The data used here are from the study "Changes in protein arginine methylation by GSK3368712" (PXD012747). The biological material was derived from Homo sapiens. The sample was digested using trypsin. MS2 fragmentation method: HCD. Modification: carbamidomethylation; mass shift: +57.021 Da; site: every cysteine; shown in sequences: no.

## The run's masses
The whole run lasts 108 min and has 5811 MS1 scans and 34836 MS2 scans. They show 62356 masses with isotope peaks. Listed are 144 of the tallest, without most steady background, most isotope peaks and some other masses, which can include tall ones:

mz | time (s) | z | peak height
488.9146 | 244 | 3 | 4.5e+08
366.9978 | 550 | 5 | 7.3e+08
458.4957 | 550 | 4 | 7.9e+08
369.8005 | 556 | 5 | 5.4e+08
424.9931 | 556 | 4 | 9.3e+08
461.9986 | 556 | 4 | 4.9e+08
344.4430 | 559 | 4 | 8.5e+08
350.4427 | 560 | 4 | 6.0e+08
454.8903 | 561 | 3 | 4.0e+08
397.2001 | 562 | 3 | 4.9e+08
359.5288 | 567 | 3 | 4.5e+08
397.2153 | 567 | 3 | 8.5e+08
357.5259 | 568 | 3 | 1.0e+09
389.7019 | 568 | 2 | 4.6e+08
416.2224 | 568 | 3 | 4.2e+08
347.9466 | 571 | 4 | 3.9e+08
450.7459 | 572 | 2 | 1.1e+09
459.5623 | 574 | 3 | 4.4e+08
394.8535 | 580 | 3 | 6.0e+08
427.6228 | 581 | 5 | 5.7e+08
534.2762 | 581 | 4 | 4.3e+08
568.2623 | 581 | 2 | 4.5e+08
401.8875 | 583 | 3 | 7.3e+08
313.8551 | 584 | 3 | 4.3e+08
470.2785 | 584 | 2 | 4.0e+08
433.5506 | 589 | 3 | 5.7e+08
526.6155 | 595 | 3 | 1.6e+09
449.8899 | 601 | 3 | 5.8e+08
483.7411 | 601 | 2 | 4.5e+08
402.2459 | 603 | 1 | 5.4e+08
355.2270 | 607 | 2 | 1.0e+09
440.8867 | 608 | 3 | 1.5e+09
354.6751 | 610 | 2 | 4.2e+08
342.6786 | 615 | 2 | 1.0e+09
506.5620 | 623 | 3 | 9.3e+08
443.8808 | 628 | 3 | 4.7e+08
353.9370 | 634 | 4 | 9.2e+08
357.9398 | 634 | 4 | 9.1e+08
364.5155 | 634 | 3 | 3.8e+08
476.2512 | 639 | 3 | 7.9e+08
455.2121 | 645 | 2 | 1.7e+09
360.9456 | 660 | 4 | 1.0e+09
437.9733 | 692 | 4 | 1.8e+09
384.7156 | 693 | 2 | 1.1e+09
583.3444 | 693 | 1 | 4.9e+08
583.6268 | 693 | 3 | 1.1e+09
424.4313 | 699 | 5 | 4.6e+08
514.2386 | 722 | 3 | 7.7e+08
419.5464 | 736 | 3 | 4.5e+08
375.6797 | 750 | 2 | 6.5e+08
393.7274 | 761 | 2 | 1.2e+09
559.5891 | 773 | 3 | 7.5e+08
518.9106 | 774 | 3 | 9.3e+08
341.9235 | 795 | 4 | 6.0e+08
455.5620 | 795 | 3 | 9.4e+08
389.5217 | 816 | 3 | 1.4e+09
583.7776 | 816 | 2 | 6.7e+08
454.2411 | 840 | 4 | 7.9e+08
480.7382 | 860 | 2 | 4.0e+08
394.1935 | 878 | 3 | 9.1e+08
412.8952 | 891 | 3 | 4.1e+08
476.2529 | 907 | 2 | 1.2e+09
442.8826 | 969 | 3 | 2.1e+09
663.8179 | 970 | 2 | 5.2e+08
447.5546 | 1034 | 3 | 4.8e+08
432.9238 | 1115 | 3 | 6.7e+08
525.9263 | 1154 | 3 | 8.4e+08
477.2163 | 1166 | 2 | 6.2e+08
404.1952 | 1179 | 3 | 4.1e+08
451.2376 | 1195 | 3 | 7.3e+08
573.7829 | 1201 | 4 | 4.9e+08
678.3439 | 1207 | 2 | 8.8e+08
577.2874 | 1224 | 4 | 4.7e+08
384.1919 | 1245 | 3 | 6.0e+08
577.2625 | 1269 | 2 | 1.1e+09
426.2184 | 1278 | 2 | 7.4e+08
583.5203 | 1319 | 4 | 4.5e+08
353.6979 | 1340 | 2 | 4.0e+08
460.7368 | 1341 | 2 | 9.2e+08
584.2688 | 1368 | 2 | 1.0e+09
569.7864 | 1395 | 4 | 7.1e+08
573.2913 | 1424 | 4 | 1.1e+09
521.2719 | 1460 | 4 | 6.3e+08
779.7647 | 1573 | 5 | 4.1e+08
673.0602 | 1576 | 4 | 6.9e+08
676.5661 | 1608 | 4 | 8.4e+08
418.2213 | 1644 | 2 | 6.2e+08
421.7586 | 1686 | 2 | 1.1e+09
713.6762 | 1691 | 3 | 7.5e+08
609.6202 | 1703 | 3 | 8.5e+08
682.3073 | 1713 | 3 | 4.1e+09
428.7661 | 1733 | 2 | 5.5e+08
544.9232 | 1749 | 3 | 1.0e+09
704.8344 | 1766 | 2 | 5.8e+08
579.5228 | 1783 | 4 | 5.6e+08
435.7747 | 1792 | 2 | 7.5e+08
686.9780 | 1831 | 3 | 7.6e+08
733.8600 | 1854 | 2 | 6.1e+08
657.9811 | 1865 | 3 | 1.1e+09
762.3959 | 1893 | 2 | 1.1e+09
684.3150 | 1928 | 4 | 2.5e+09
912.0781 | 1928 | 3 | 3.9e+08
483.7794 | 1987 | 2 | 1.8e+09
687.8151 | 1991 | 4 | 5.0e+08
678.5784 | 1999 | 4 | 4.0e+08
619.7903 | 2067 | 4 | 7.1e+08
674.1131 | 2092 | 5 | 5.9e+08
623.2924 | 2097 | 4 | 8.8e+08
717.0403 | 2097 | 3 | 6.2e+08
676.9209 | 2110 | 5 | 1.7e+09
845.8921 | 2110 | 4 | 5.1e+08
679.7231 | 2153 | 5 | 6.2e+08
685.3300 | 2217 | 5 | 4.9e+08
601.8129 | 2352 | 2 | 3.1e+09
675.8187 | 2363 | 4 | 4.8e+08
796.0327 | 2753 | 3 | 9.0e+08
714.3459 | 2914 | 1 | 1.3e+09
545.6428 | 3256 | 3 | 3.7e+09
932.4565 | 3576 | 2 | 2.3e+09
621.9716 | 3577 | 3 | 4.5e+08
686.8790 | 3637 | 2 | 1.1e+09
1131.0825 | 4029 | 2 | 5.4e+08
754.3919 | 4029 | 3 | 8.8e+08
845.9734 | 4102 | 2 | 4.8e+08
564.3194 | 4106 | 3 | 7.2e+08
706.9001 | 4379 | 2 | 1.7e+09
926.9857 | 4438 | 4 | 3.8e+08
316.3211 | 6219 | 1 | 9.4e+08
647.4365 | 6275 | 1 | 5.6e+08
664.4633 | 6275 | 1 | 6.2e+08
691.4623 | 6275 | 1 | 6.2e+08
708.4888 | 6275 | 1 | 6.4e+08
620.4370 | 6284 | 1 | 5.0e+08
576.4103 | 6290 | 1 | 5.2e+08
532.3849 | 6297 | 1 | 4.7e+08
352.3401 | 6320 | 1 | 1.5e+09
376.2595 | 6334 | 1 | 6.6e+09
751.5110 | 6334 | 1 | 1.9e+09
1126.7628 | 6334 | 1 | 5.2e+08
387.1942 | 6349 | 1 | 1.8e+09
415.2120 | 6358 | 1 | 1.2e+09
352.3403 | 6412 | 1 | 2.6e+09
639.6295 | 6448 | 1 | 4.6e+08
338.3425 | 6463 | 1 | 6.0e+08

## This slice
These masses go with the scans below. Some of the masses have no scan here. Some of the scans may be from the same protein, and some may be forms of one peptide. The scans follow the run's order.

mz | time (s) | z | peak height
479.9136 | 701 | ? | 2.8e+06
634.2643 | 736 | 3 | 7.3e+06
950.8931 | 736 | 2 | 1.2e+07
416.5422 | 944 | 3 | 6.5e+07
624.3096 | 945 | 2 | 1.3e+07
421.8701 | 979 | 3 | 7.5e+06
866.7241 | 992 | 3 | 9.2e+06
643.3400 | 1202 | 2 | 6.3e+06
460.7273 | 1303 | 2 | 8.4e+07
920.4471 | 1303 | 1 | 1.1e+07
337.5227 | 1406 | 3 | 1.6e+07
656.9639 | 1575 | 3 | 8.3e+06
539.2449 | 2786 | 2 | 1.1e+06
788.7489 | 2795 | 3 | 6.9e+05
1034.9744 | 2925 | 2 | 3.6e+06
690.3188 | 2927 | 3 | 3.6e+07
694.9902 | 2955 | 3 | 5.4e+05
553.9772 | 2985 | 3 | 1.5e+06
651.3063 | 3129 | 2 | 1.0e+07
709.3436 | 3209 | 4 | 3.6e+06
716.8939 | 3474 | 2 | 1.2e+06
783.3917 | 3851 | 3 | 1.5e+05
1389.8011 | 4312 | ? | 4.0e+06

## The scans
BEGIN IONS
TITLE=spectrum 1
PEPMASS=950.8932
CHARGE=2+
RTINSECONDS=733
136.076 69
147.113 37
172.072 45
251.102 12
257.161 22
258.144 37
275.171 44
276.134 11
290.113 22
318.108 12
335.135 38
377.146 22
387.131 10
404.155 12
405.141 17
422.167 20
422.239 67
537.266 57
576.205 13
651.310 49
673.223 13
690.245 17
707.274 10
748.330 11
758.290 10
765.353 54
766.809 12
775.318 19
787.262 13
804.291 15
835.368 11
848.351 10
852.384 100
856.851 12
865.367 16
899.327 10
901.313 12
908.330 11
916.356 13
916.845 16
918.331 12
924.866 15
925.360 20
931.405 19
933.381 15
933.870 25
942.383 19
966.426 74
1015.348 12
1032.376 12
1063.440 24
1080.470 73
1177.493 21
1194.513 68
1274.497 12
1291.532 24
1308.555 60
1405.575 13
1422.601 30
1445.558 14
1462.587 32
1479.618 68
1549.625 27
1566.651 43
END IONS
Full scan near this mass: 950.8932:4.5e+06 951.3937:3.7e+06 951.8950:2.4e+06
Candidate sequences:
#1 GNYSGNNNNNSNNDFQK 99%
Assigned peaks: imm(Y) = 136.076; y1 = 147.113; b2 = 172.072; YS internal = 251.102; y2-H2O = 257.161; y2-NH3 = 258.144; y2 = 275.171; FQ internal = 276.134; b3-NH3 = 318.108; b3 = 335.135; NDF internal = 377.146; b4-H2O = 404.155; b4-NH3 = 405.141; b4 = 422.167; y3 = 422.239; y4 = 537.266; b6-NH3 = 576.205; y5 = 651.310; b7-NH3 = 690.245; b7 = 707.274; y6-NH3 = 748.330; y6 = 765.353; y14-NH3 2+ = 775.318; b8-NH3 = 804.291; y7 = 852.384; y15-NH3 2+ = 856.851; y15 2+ = 865.367; b9-NH3 = 918.331; precursor-NH3 2+ = 942.383; y8 = 966.426; b10-NH3 = 1032.376; y9-NH3 = 1063.440; y9 = 1080.470; y10-NH3 = 1177.493; y10 = 1194.513; y11-NH3 = 1291.532; y11 = 1308.555; y12-NH3 = 1405.575; y12 = 1422.601; y13-NH3 = 1462.587; y13 = 1479.618; y14-NH3 = 1549.625; y14 = 1566.651

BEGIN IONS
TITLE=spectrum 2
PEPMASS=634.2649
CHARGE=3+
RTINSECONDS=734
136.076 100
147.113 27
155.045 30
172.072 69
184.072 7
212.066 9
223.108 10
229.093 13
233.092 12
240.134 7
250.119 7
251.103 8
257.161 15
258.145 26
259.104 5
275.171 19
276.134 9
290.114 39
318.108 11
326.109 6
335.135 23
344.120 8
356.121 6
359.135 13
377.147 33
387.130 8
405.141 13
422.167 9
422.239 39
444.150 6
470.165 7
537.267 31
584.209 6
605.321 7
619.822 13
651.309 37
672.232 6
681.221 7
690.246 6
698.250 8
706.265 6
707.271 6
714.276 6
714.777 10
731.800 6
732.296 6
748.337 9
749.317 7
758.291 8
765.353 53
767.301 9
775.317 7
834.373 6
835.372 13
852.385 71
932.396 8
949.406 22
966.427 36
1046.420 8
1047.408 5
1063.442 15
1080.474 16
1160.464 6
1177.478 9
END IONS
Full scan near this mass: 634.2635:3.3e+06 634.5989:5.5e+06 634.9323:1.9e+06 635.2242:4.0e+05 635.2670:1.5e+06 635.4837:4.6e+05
Same neutral mass as scan 1, in a different charge state and at about the same time. The peaks in common include scan 1's y2, y3, y4, y5, y6, y7, y8 and y9.
Candidate sequences:
#1 GNYSGNNNNNSNNDFQK 99%
Assigned peaks: imm(Y) = 136.076; y1 = 147.113; b2-NH3 = 155.045; b2 = 172.072; YS-CO internal = 223.108; NN internal = 229.093; YS-H2O internal = 233.092; YS internal = 251.103; y2-H2O = 257.161; y2-NH3 = 258.145; SGN internal = 259.104; y2 = 275.171; FQ internal = 276.134; b3-NH3 = 318.108; b3 = 335.135; NND internal = 344.120; NDF internal = 377.147; b4-NH3 = 405.141; b4 = 422.167; y3 = 422.239; y4 = 537.267; y5 = 651.309; b7-NH3 = 690.246; b7 = 707.271; y13-NH3 2+ = 731.800; y13-NH3 2+ iso1 = 732.296; y6 = 765.353; y14-NH3 2+ = 775.317; y7-H2O = 834.373; y7 = 852.385; y8-NH3 = 949.406; y8 = 966.427; y9-NH3 = 1063.442; y9 = 1080.474; y10-NH3 = 1177.478

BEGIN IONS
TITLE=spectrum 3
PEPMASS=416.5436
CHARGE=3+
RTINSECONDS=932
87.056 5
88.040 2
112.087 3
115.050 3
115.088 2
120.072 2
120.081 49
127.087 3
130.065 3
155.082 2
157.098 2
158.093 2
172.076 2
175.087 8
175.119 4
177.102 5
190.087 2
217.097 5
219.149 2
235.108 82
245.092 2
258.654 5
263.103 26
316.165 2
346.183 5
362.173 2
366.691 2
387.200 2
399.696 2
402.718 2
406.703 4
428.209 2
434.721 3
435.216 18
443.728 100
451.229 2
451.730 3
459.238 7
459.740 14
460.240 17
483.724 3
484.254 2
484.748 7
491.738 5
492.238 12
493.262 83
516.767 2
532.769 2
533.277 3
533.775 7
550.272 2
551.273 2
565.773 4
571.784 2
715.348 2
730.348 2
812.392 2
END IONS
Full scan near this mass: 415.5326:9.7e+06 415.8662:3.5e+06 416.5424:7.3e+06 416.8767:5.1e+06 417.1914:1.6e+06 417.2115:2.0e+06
Candidate sequences:
#1 DFVGPSER(me)GGGR 95%
Assigned peaks: GG-CO internal = 87.056; a1 = 88.040; imm(R-NH3) = 112.087; GG internal = 115.050; imm(F) = 120.081; GP-CO internal = 127.087; GP internal = 155.082; VG internal = 157.098; y1-NH3 = 158.093; y1 = 175.119; a2 = 235.108; b2-H2O = 245.092; y5 2+ = 258.654; b2 = 263.103; y4 = 346.183; b3 = 362.173; y7 2+ = 366.691; SER(me) internal = 387.200; y8-NH3 2+ = 406.703; y9-H2O 2+ = 434.721; y9-NH3 2+ = 435.216; y9 2+ = 443.728; y10-H2O 2+ = 484.254; y10-NH3 2+ = 484.748; y10 2+ = 493.262; y7-NH3 = 715.348

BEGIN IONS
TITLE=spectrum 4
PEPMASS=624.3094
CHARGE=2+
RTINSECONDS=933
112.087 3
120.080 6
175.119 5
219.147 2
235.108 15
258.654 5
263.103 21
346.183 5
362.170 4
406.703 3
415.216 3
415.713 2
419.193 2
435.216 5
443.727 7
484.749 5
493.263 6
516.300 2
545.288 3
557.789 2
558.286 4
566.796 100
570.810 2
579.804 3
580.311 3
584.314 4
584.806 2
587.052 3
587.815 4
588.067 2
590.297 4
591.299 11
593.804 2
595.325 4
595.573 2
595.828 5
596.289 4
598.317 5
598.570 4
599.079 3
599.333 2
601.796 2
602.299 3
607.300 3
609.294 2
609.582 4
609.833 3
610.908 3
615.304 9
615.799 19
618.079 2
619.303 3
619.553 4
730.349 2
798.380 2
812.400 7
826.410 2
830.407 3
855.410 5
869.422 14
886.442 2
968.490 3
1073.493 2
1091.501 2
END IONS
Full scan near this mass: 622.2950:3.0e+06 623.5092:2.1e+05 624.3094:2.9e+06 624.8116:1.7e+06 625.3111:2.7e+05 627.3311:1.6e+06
The same neutral mass as scan 3, in a different charge state and at about the same time. Recurring here: that scan's b2, b3, y1, y4, y9 2+ and y10 2+.
Candidate sequences:
#1 DFVGPSER(me)GGGR 99%
Assigned peaks: imm(R-NH3) = 112.087; imm(F) = 120.080; y1 = 175.119; a2 = 235.108; b2 = 263.103; y4 = 346.183; b3 = 362.170; y8-NH3 2+ = 406.703; y8 2+ = 415.216; b4 = 419.193; y9-NH3 2+ = 435.216; y9 2+ = 443.727; y10-NH3 2+ = 484.749; y10 2+ = 493.263; y5 = 516.300; y11-H2O 2+ = 557.789; y11-NH3 2+ = 558.286; y11 2+ = 566.796; precursor-H2O 2+ = 615.304; precursor-NH3 2+ = 615.799; y8-NH3 = 812.400; y9-NH3 = 869.422; y9 = 886.442; y10-NH3 = 968.490; b11 = 1073.493

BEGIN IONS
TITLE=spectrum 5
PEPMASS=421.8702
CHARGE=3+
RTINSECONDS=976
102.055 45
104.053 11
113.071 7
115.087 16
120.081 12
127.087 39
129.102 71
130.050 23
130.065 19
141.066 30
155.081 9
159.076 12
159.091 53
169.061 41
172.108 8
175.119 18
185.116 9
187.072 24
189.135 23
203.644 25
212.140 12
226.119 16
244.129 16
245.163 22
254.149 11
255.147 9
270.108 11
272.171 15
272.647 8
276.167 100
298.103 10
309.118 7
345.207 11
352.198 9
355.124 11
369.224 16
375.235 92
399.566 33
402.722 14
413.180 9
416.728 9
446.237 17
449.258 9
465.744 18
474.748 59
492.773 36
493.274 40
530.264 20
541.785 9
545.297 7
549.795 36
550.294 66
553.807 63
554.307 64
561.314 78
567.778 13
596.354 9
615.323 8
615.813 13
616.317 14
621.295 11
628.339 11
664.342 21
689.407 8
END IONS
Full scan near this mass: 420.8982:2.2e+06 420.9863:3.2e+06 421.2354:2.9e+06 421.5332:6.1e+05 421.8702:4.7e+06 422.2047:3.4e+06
Candidate sequences:
#1 EGEGSDKWVSR(me) 99%
Assigned peaks: a1 = 102.055; a2 = 159.076; imm(W) = 159.091; b2-H2O = 169.061; y1-NH3 = 172.108; b2 = 187.072; y1 = 189.135; DK internal = 244.129; y4-NH3 2+ = 272.647; y2 = 276.167; b3-H2O = 298.103; y5 2+ = 345.207; b4-H2O = 355.124; y3 = 375.235; y6 2+ = 402.722; y7 2+ = 446.237; y8-H2O 2+ = 465.744; y8 2+ = 474.748; y9-H2O 2+ = 530.264; y4 = 561.314; y10 2+ = 567.778; y5 = 689.407

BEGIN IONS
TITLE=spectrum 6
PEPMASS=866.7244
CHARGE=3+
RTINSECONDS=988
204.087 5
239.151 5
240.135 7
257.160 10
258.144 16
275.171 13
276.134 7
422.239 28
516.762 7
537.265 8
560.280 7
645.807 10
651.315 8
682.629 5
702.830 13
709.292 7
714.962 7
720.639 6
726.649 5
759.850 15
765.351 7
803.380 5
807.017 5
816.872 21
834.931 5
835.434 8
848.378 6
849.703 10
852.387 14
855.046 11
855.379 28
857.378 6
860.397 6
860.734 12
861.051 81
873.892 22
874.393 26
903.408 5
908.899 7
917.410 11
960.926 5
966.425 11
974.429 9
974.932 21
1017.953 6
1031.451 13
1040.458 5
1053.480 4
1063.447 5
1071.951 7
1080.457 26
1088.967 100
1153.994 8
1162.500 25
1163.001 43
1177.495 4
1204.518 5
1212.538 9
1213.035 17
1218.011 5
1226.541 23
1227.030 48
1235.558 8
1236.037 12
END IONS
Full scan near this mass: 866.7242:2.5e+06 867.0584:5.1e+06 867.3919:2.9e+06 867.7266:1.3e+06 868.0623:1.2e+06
Relative to scan 2, this peptide measures about 697.38 Da heavier. Recurring here: scan 2's y2, y3, y4, y5, y6, y7 and y8.
Candidate sequences:
#1 GR(me)GWGR(me)GNYSGNNNNNSNNDFQK 80%
Assigned peaks: y2-H2O = 257.160; y2-NH3 = 258.144; y2 = 275.171; FQ internal = 276.134; y3 = 422.239; b9 2+ = 516.762; y4 = 537.265; b10 2+ = 560.280; b12 2+ = 645.807; y5 = 651.315; b13 2+ = 702.830; b14 2+ = 759.850; y6 = 765.351; b15 2+ = 816.872; y7 = 852.387; precursor-NH3 3+ = 861.051; b16 2+ = 873.892; b16 2+ iso1 = 874.393; b17-NH3 2+ = 908.899; b17 2+ = 917.410; y8 = 966.425; b18 2+ = 974.429; b18 2+ iso1 = 974.932; b19 2+ = 1031.451; y9-NH3 = 1063.447; b20 2+ = 1088.967; b21-NH3 2+ = 1153.994; b21 2+ = 1162.500; b21 2+ iso1 = 1163.001; y10-NH3 = 1177.495; b22-NH3 2+ = 1218.011; b22 2+ = 1226.541

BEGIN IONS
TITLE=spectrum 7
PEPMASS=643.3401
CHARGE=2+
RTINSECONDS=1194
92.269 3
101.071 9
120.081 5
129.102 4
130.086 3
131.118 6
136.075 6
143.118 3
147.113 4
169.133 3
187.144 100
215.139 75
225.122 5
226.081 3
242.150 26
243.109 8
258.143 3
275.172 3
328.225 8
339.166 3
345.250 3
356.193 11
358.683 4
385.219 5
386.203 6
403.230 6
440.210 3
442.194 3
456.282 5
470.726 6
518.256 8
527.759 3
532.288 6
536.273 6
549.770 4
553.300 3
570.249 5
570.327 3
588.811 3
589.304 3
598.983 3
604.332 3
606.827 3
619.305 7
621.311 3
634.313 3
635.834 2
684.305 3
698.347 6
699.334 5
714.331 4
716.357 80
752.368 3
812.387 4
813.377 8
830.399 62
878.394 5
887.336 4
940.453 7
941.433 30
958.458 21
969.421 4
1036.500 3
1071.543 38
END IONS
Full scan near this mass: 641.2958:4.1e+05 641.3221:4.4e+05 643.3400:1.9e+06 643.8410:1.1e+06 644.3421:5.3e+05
Candidate sequences:
#1 TIIQNPTDQQK 99%
Assigned peaks: imm(Q) = 101.071; y1-H2O = 129.102; y1-NH3 = 130.086; y1 = 147.113; a2 = 187.144; b2 = 215.139; IQ internal = 242.150; QN internal = 243.109; y2-NH3 = 258.143; y2 = 275.172; b3 = 328.225; IQN internal = 356.193; y6 2+ = 358.683; y3-H2O = 385.219; y3-NH3 = 386.203; y3 = 403.230; PTDQ internal = 442.194; b4 = 456.282; y8-H2O 2+ = 470.726; y4 = 518.256; y9-NH3 2+ = 527.759; y9 2+ = 536.273; b5-NH3 = 553.300; PTDQQ internal = 570.249; b5 = 570.327; y5 = 619.305; y6-H2O = 698.347; y6-NH3 = 699.334; y6 = 716.357; y7-H2O = 812.387; y7-NH3 = 813.377; y7 = 830.399; y8-H2O = 940.453; y8-NH3 = 941.433; y8 = 958.458; y9 = 1071.543

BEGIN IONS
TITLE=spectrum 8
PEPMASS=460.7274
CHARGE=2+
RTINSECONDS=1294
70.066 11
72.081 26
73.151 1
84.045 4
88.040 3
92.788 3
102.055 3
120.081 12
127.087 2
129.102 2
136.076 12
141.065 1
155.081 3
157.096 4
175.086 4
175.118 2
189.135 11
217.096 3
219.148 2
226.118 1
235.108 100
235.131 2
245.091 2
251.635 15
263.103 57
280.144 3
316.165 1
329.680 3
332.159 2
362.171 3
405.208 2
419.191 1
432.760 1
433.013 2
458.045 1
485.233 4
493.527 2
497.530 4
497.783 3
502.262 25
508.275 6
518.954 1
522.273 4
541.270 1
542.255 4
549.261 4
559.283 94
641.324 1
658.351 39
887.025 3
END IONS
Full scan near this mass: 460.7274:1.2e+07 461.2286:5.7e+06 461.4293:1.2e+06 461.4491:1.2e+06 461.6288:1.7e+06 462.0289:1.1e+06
Relative to scan 4, the neutral mass is about 327.16 Da lighter. Recurring here: that scan's b2, b3 and b4. Shifted by that mass, divided by the ion's charge: that scan's y5 to 189.135 (y1 here), y8 2+ to 251.635 (y4 2+ here), y9 to 559.283 (y5 here), y9 2+ to 280.144 (y5 2+ here), y10 2+ to 329.680 (y6 2+ here).
Candidate sequences:
#1 DFVGPSER(me) 99%
Assigned peaks: imm(P) = 70.066; imm(V) = 72.081; imm(E-H2O) = 84.045; a1 = 88.040; imm(E) = 102.055; imm(F) = 120.081; GP-CO internal = 127.087; VG-CO internal = 129.102; GP internal = 155.081; VG internal = 157.096; y1 = 189.135; a2 = 235.108; b2-H2O = 245.091; y4 2+ = 251.635; b2 = 263.103; y5 2+ = 280.144; y6 2+ = 329.680; b3 = 362.171; y3 = 405.208; b4 = 419.191; y4-NH3 = 485.233; y4 = 502.262; y5-H2O = 541.270; y5-NH3 = 542.255; y5 = 559.283; y6-NH3 = 641.324; y6 = 658.351

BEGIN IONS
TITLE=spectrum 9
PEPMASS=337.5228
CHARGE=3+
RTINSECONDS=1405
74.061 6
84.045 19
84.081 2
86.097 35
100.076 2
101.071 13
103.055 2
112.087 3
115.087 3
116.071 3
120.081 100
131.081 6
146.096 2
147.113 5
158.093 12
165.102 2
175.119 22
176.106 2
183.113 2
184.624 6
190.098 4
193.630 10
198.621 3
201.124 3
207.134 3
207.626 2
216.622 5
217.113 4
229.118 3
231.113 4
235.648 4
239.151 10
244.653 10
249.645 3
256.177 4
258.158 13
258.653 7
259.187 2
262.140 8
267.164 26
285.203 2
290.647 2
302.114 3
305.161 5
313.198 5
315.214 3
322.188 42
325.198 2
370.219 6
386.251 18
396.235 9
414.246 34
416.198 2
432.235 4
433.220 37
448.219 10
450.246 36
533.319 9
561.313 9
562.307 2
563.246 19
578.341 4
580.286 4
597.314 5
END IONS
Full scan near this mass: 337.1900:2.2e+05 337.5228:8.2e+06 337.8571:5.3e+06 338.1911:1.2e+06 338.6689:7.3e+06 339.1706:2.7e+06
Candidate sequences:
#1 (me2)-ARGTFQFR 90%
Assigned peaks: imm(T) = 74.061; imm(Q-NH3) = 84.045; b1 = 100.076; imm(Q) = 101.071; imm(R-NH3) = 112.087; b2-NH3 2+ = 120.081; y1-NH3 = 158.093; y1 = 175.119; b4-H2O 2+ = 198.621; b4 2+ = 207.626; y3-NH3 2+ = 217.113; b2-NH3 = 239.151; b2 = 256.177; a3 = 285.203; y4-NH3 2+ = 290.647; y2-NH3 = 305.161; b3 = 313.198; y2 = 322.188; a4 = 386.251; b4-H2O = 396.235; b4 = 414.246; y3-H2O = 432.235; y3-NH3 = 433.220; y3 = 450.246; a5 = 533.319; b5 = 561.313; y4-NH3 = 580.286; y4 = 597.314

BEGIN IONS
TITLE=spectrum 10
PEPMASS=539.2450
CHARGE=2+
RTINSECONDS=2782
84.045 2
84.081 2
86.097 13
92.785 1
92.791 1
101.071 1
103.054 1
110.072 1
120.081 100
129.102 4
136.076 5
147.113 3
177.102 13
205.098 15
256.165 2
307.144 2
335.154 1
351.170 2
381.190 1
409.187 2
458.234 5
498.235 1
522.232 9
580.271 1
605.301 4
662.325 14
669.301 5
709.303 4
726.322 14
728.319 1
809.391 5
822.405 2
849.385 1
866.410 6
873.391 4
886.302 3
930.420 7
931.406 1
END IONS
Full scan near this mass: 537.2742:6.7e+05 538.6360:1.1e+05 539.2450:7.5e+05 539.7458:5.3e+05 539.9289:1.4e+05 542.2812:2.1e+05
Candidate sequences:
#1 FGFGFGNGM(ox)K 99%
Assigned peaks: imm(K-NH3) = 84.081; imm(F) = 120.081; y1-H2O = 129.102; y1 = 147.113; a2 = 177.102; b2 = 205.098; y6 2+ = 335.154; y3 = 351.170; a4 = 381.190; b4 = 409.187; y5-CH4SO = 458.234; y5 = 522.232; y6-CH4SO = 605.301; y7-CH4SO = 662.325; y6 = 669.301; b7-H2O = 709.303; y7 = 726.322; y8-CH4SO = 809.391; y9-CH4SO = 866.410; y8 = 873.391; y9 = 930.420

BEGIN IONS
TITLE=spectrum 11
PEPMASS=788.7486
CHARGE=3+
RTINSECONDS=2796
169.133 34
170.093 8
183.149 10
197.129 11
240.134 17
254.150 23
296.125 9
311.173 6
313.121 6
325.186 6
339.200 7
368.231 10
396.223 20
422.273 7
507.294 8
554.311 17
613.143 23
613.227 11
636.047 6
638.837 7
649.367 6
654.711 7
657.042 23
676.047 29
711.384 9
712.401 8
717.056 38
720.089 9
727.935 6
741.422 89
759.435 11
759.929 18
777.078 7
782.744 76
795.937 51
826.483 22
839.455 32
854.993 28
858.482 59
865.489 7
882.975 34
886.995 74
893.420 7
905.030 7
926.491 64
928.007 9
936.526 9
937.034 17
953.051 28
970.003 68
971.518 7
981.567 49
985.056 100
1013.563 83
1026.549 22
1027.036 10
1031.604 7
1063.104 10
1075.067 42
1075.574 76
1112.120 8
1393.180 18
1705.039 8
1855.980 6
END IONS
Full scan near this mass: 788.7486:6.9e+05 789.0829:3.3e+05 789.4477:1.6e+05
Candidate sequences:
#1 QSPLSSSSPFSNR(me2)PPLPPTPSR 30%
Assigned peaks: b3-NH3 = 296.125; precursor-H2O 3+ = 782.744; y14 2+ = 795.937; y15 2+ = 839.455; y16 2+ = 882.975; y17 2+ = 926.491; y18 2+ = 970.003; y19 2+ = 1026.549; y20 2+ = 1075.067; y20 2+ iso1 = 1075.574

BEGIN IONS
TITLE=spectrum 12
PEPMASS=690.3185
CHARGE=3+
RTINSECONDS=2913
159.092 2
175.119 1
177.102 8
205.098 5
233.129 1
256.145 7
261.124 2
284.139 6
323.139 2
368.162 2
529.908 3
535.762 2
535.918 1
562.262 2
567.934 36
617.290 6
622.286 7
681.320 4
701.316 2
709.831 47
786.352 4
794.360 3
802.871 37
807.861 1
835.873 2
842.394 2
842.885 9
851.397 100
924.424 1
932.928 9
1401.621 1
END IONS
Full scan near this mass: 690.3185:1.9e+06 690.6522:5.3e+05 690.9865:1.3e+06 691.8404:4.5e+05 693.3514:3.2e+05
Candidate sequences:
#1 GFYPWGQYNR(me)GGYGNYR 99%
Assigned peaks: imm(W) = 159.092; y1 = 175.119; a2 = 177.102; b2 = 205.098; YP-CO internal = 233.129; PW-CO internal = 256.145; YP internal = 261.124; PW internal = 284.139; b3 = 368.162; y9 2+ = 535.762; y14 3+ = 567.934; y10 2+ = 617.290; y15 3+ = 622.286; y11 2+ = 681.320; y12-NH3 2+ = 701.316; y12 2+ = 709.831; y7 = 786.352; y13-NH3 2+ = 794.360; y13 2+ = 802.871; y14-NH3 2+ = 842.885; y14 2+ = 851.397; y15-NH3 2+ = 924.424; y15 2+ = 932.928; y12-NH3 = 1401.621

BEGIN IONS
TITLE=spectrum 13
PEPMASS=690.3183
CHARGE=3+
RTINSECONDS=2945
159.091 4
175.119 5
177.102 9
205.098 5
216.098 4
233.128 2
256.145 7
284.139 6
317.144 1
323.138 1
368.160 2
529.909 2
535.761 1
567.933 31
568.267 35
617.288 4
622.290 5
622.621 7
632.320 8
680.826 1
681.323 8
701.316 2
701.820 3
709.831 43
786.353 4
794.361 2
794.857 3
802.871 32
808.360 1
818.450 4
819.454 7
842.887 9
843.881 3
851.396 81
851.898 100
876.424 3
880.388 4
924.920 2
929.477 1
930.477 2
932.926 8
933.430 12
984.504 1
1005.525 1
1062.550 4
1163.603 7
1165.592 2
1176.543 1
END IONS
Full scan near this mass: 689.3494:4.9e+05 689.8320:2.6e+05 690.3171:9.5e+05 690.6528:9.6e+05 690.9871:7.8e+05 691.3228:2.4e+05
Same precursor as scan 12. Shared peaks include scan 12's y10 2+, y11 2+, y12 2+, y13 2+, y14 2+, y14 3+, y15 2+ and y15 3+.
Candidate sequences:
#1 GFYPWGQYNR(me)GGYGNYR 99%
Assigned peaks: imm(W) = 159.091; y1 = 175.119; a2 = 177.102; b2 = 205.098; PW-CO internal = 256.145; PW internal = 284.139; b3 = 368.160; y9 2+ = 535.761; y14 3+ = 567.933; y14 3+ iso1 = 568.267; y10 2+ = 617.288; y15 3+ = 622.290; y15 3+ iso1 = 622.621; y11 2+ = 681.323; y12-NH3 2+ = 701.316; y12-NH3 2+ iso1 = 701.820; y12 2+ = 709.831; y7 = 786.353; y13-NH3 2+ = 794.361; y13-NH3 2+ iso1 = 794.857; y13 2+ = 802.871; y14-NH3 2+ = 842.887; y14 2+ = 851.396; y14 2+ iso1 = 851.898; y15 2+ = 932.926; y15 2+ iso1 = 933.430

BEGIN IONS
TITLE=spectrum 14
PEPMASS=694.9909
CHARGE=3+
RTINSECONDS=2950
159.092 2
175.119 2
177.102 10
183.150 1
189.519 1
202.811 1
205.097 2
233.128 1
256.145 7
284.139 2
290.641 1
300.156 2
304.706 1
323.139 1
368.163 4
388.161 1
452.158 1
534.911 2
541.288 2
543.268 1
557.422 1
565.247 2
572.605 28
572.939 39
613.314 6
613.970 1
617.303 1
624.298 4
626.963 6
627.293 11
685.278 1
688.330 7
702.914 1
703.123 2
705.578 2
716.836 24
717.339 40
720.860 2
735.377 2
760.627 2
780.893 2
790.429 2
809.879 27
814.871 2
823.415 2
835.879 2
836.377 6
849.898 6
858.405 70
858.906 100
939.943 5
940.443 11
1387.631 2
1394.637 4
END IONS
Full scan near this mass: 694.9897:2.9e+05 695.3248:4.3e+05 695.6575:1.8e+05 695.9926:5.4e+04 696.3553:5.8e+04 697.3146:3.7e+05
Candidate sequences:
#1 GFYPWGQYNR(me2)GGYGNYR 35%
Assigned peaks: imm(W) = 159.092; y1 = 175.119; a2 = 177.102; b2 = 205.097; b3 = 368.163; y14 3+ = 572.605; y14 3+ iso1 = 572.939; y10 2+ = 624.298; y15 3+ = 626.963; y15 3+ iso1 = 627.293; y11 2+ = 688.330; y12 2+ = 716.836; y12 2+ iso1 = 717.339; y13 2+ = 809.879; b7 = 836.377; y14-NH3 2+ = 849.898; y14 2+ = 858.405; y14 2+ iso1 = 858.906; y15 2+ = 939.943; b12-NH3 = 1394.637

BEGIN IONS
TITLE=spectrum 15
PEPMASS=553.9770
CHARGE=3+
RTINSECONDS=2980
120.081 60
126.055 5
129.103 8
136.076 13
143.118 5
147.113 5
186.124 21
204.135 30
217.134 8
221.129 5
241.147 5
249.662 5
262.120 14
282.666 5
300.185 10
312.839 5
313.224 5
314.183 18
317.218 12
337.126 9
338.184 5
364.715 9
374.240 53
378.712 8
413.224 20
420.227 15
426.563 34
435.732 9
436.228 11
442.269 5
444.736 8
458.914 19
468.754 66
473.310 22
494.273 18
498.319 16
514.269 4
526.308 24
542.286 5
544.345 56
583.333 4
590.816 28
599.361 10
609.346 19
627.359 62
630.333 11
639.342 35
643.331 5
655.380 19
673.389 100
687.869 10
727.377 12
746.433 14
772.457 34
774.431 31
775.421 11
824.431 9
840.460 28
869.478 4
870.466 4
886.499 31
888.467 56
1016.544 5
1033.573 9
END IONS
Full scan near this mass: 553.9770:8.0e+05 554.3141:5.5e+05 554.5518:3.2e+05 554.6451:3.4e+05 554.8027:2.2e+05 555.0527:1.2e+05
Candidate sequences:
#1 GR(me)GQLTFNVEAVGIGK 99%
Assigned peaks: imm(F) = 120.081; y1-H2O = 129.103; y1 = 147.113; y2-H2O = 186.124; y2 = 204.135; FN internal = 262.120; b6 2+ = 314.183; y3 = 317.218; y4 = 374.240; b7-H2O 2+ = 378.712; b4 = 413.224; b8-H2O 2+ = 435.732; b8-NH3 2+ = 436.228; b8 2+ = 444.736; y5 = 473.310; b9 2+ = 494.273; a5 = 498.319; b5 = 526.308; y6 = 544.345; a6 = 599.361; b6-H2O = 609.346; b6 = 627.359; y7-H2O = 655.380; y7 = 673.389; a7 = 746.433; y8 = 772.457; b7 = 774.431; y9-NH3 = 869.478; b8-H2O = 870.466; y9 = 886.499; b8 = 888.467; y10-NH3 = 1016.544; y10 = 1033.573

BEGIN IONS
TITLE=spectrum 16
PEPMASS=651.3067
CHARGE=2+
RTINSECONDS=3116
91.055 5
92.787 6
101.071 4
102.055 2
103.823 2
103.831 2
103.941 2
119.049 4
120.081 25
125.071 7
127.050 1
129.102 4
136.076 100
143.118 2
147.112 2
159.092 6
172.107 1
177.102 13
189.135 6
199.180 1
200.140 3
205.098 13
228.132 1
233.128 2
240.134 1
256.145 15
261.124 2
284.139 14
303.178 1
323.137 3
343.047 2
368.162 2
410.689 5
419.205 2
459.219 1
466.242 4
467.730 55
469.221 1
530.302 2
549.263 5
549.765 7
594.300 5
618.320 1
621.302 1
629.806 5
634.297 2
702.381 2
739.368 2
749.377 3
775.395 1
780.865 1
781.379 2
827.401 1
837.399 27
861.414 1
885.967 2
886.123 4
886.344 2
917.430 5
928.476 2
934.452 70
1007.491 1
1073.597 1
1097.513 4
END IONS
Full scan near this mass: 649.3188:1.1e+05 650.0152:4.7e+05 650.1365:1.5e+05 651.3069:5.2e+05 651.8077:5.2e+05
Compared with scan 13, the neutral mass is about 767.33 Da lighter. Shared peaks include scan 13's b2 and b3. Moved by the same mass, divided by the ion's charge: scan 13's y13 2+ to 419.205 (y6 2+ here), y14 2+ to 467.730 (y7 2+ here), y15 2+ to 549.263 (y8 2+ here).
Candidate sequences:
#1 GFYPWGQYNR(me) 99%
Assigned peaks: imm(Q) = 101.071; imm(F) = 120.081; imm(Y) = 136.076; imm(W) = 159.092; y1-NH3 = 172.107; a2 = 177.102; y1 = 189.135; b2 = 205.098; YP-CO internal = 233.128; PW-CO internal = 256.145; YP internal = 261.124; PW internal = 284.139; y2 = 303.178; b3 = 368.162; y6-NH3 2+ = 410.689; y6 2+ = 419.205; y7-NH3 2+ = 459.219; y3 = 466.242; y7 2+ = 467.730; PWGQ internal = 469.221; y8 2+ = 549.263; y4 = 594.300; y5-NH3 = 634.297; y6 = 837.399; y7-NH3 = 917.430; y7 = 934.452; y8 = 1097.513

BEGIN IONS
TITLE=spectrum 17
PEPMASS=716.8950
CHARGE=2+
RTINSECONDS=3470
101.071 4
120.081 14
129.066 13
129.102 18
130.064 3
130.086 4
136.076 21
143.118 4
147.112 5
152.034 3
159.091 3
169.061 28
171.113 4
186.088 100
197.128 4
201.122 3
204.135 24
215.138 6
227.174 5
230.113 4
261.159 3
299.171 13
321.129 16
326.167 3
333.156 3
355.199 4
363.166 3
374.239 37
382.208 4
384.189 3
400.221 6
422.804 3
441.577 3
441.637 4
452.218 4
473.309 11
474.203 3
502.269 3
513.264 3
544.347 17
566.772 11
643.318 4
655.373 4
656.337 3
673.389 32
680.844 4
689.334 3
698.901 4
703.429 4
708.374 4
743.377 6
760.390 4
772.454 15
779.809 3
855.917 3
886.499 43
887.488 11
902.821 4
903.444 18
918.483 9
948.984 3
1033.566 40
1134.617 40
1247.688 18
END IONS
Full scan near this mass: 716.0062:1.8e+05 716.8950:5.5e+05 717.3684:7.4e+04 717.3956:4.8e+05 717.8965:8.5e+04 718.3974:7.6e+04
Against scan 15, this peptide measures about 227.13 Da lighter. The peaks in common include that scan's y2, y4, y5, y6, y7, y8, y9 and y10. Shifted by that mass: scan 15's b4 to 186.088 (b2 here), b5 to 299.171 (b3 here), b6 to 400.221 (b4 here).
Candidate sequences:
#1 GQLTFNVEAVGIGK 99%
Assigned peaks: imm(Q) = 101.071; imm(F) = 120.081; y1-H2O = 129.102; y1-NH3 = 130.086; AV-CO internal = 143.118; y1 = 147.112; b2-NH3 = 169.061; AV internal = 171.113; b2 = 186.088; LT-H2O internal = 197.128; y2 = 204.135; LT internal = 215.138; b3 = 299.171; TFN internal = 363.166; y4 = 374.239; b4-H2O = 382.208; b4 = 400.221; y5 = 473.309; y6 = 544.347; b6-H2O = 643.318; y7-H2O = 655.373; y7 = 673.389; precursor-NH3 2+ = 708.374; b7-NH3 = 743.377; b7 = 760.390; y8 = 772.454; y9 = 886.499; y10 = 1033.566; y11 = 1134.617; y12 = 1247.688

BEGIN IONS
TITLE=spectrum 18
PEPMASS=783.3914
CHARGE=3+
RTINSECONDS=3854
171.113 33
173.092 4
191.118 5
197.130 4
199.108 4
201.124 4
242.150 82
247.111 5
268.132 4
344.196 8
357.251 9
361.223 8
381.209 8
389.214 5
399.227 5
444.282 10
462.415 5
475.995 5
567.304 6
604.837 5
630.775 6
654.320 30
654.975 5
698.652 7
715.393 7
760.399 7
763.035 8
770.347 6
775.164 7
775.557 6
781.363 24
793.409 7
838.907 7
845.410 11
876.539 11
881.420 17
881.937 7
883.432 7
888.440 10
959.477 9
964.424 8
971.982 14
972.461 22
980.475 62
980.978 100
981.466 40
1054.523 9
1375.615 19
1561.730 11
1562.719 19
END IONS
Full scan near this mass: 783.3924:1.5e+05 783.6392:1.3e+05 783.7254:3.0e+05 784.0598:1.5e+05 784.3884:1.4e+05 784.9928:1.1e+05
Candidate sequences:
#1 GIAFPTSISVNNCVCHFSPLK 90%
Assigned peaks: b2 = 171.113; b3 = 242.150; y3 = 357.251; a4 = 361.223; b4 = 389.214; PTSI internal = 399.227; y4 = 444.282; y13 2+ = 781.363; y15 2+ = 881.420; y7 = 888.440; y17 2+ = 980.475; y17 2+ iso1 = 980.978; y11 = 1375.615; y13 = 1561.730

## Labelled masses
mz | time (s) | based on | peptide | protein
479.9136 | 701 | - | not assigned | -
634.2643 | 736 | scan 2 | GNYSGNNNNNSNNDFQK | THRAP3
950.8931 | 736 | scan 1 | GNYSGNNNNNSNNDFQK | THRAP3
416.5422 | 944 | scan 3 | DFVGPSER(me)GGGR | THRAP3
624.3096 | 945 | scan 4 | DFVGPSER(me)GGGR | THRAP3
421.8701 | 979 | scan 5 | EGEGSDKWVSR(me) | THRAP3
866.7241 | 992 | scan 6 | GR(me)GWGR(me)GNYSGNNNNNSNNDFQK (uncertain) | THRAP3, if the peptide is right
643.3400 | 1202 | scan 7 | TIIQNPTDQQK | PA2G4
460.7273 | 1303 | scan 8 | DFVGPSER(me) | THRAP3
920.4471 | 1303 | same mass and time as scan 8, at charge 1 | DFVGPSER(me) | THRAP3
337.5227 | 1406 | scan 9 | (me2)-ARGTFQFR | THRAP3
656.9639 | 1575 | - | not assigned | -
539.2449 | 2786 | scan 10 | FGFGFGNGM(ox)K | AKAP8L
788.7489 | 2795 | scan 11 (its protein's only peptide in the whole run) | QSPLSSSSPFSNR(me2)PPLPPTPSR (only a guess) | WIPF1, if the peptide is right (rests on one peptide)
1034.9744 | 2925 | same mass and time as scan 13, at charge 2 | GFYPWGQYNR(me)GGYGNYR | THRAP3
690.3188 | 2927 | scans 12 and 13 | GFYPWGQYNR(me)GGYGNYR | THRAP3
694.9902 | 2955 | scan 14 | GFYPWGQYNR(me2)GGYGNYR (only a guess) | THRAP3, if the peptide is right
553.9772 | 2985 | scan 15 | GR(me)GQLTFNVEAVGIGK | POLR3GL
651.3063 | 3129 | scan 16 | GFYPWGQYNR(me) | THRAP3
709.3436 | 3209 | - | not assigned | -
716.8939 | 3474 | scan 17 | GQLTFNVEAVGIGK | POLR3GL
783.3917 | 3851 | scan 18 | GIAFPTSISVNNCVCHFSPLK | PA2G4
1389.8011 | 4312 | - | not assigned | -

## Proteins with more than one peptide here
- Scans 1, 2, 3, 4, 5, 8, 9, 12, 13 and 16: 7 peptides of Thyroid hormone receptor-associated protein 3 (THRAP3, Q9Y2W1). These scans cover residues 92-108, 818-837, 846-862 and 887-897 of its 955 residues. Scans 6 and 14 may belong here too.
- Scans 7 and 18: 2 peptides of Proliferation-associated protein 2G4 (PA2G4, Q9UQ80). These scans cover residues 73-93 and 200-210 of its 394 residues.
- Scans 15 and 17: 2 peptides of DNA-directed RNA polymerase III subunit RPC7-like (POLR3GL, Q9BT43). These scans cover residues 11-26 of its 218 residues.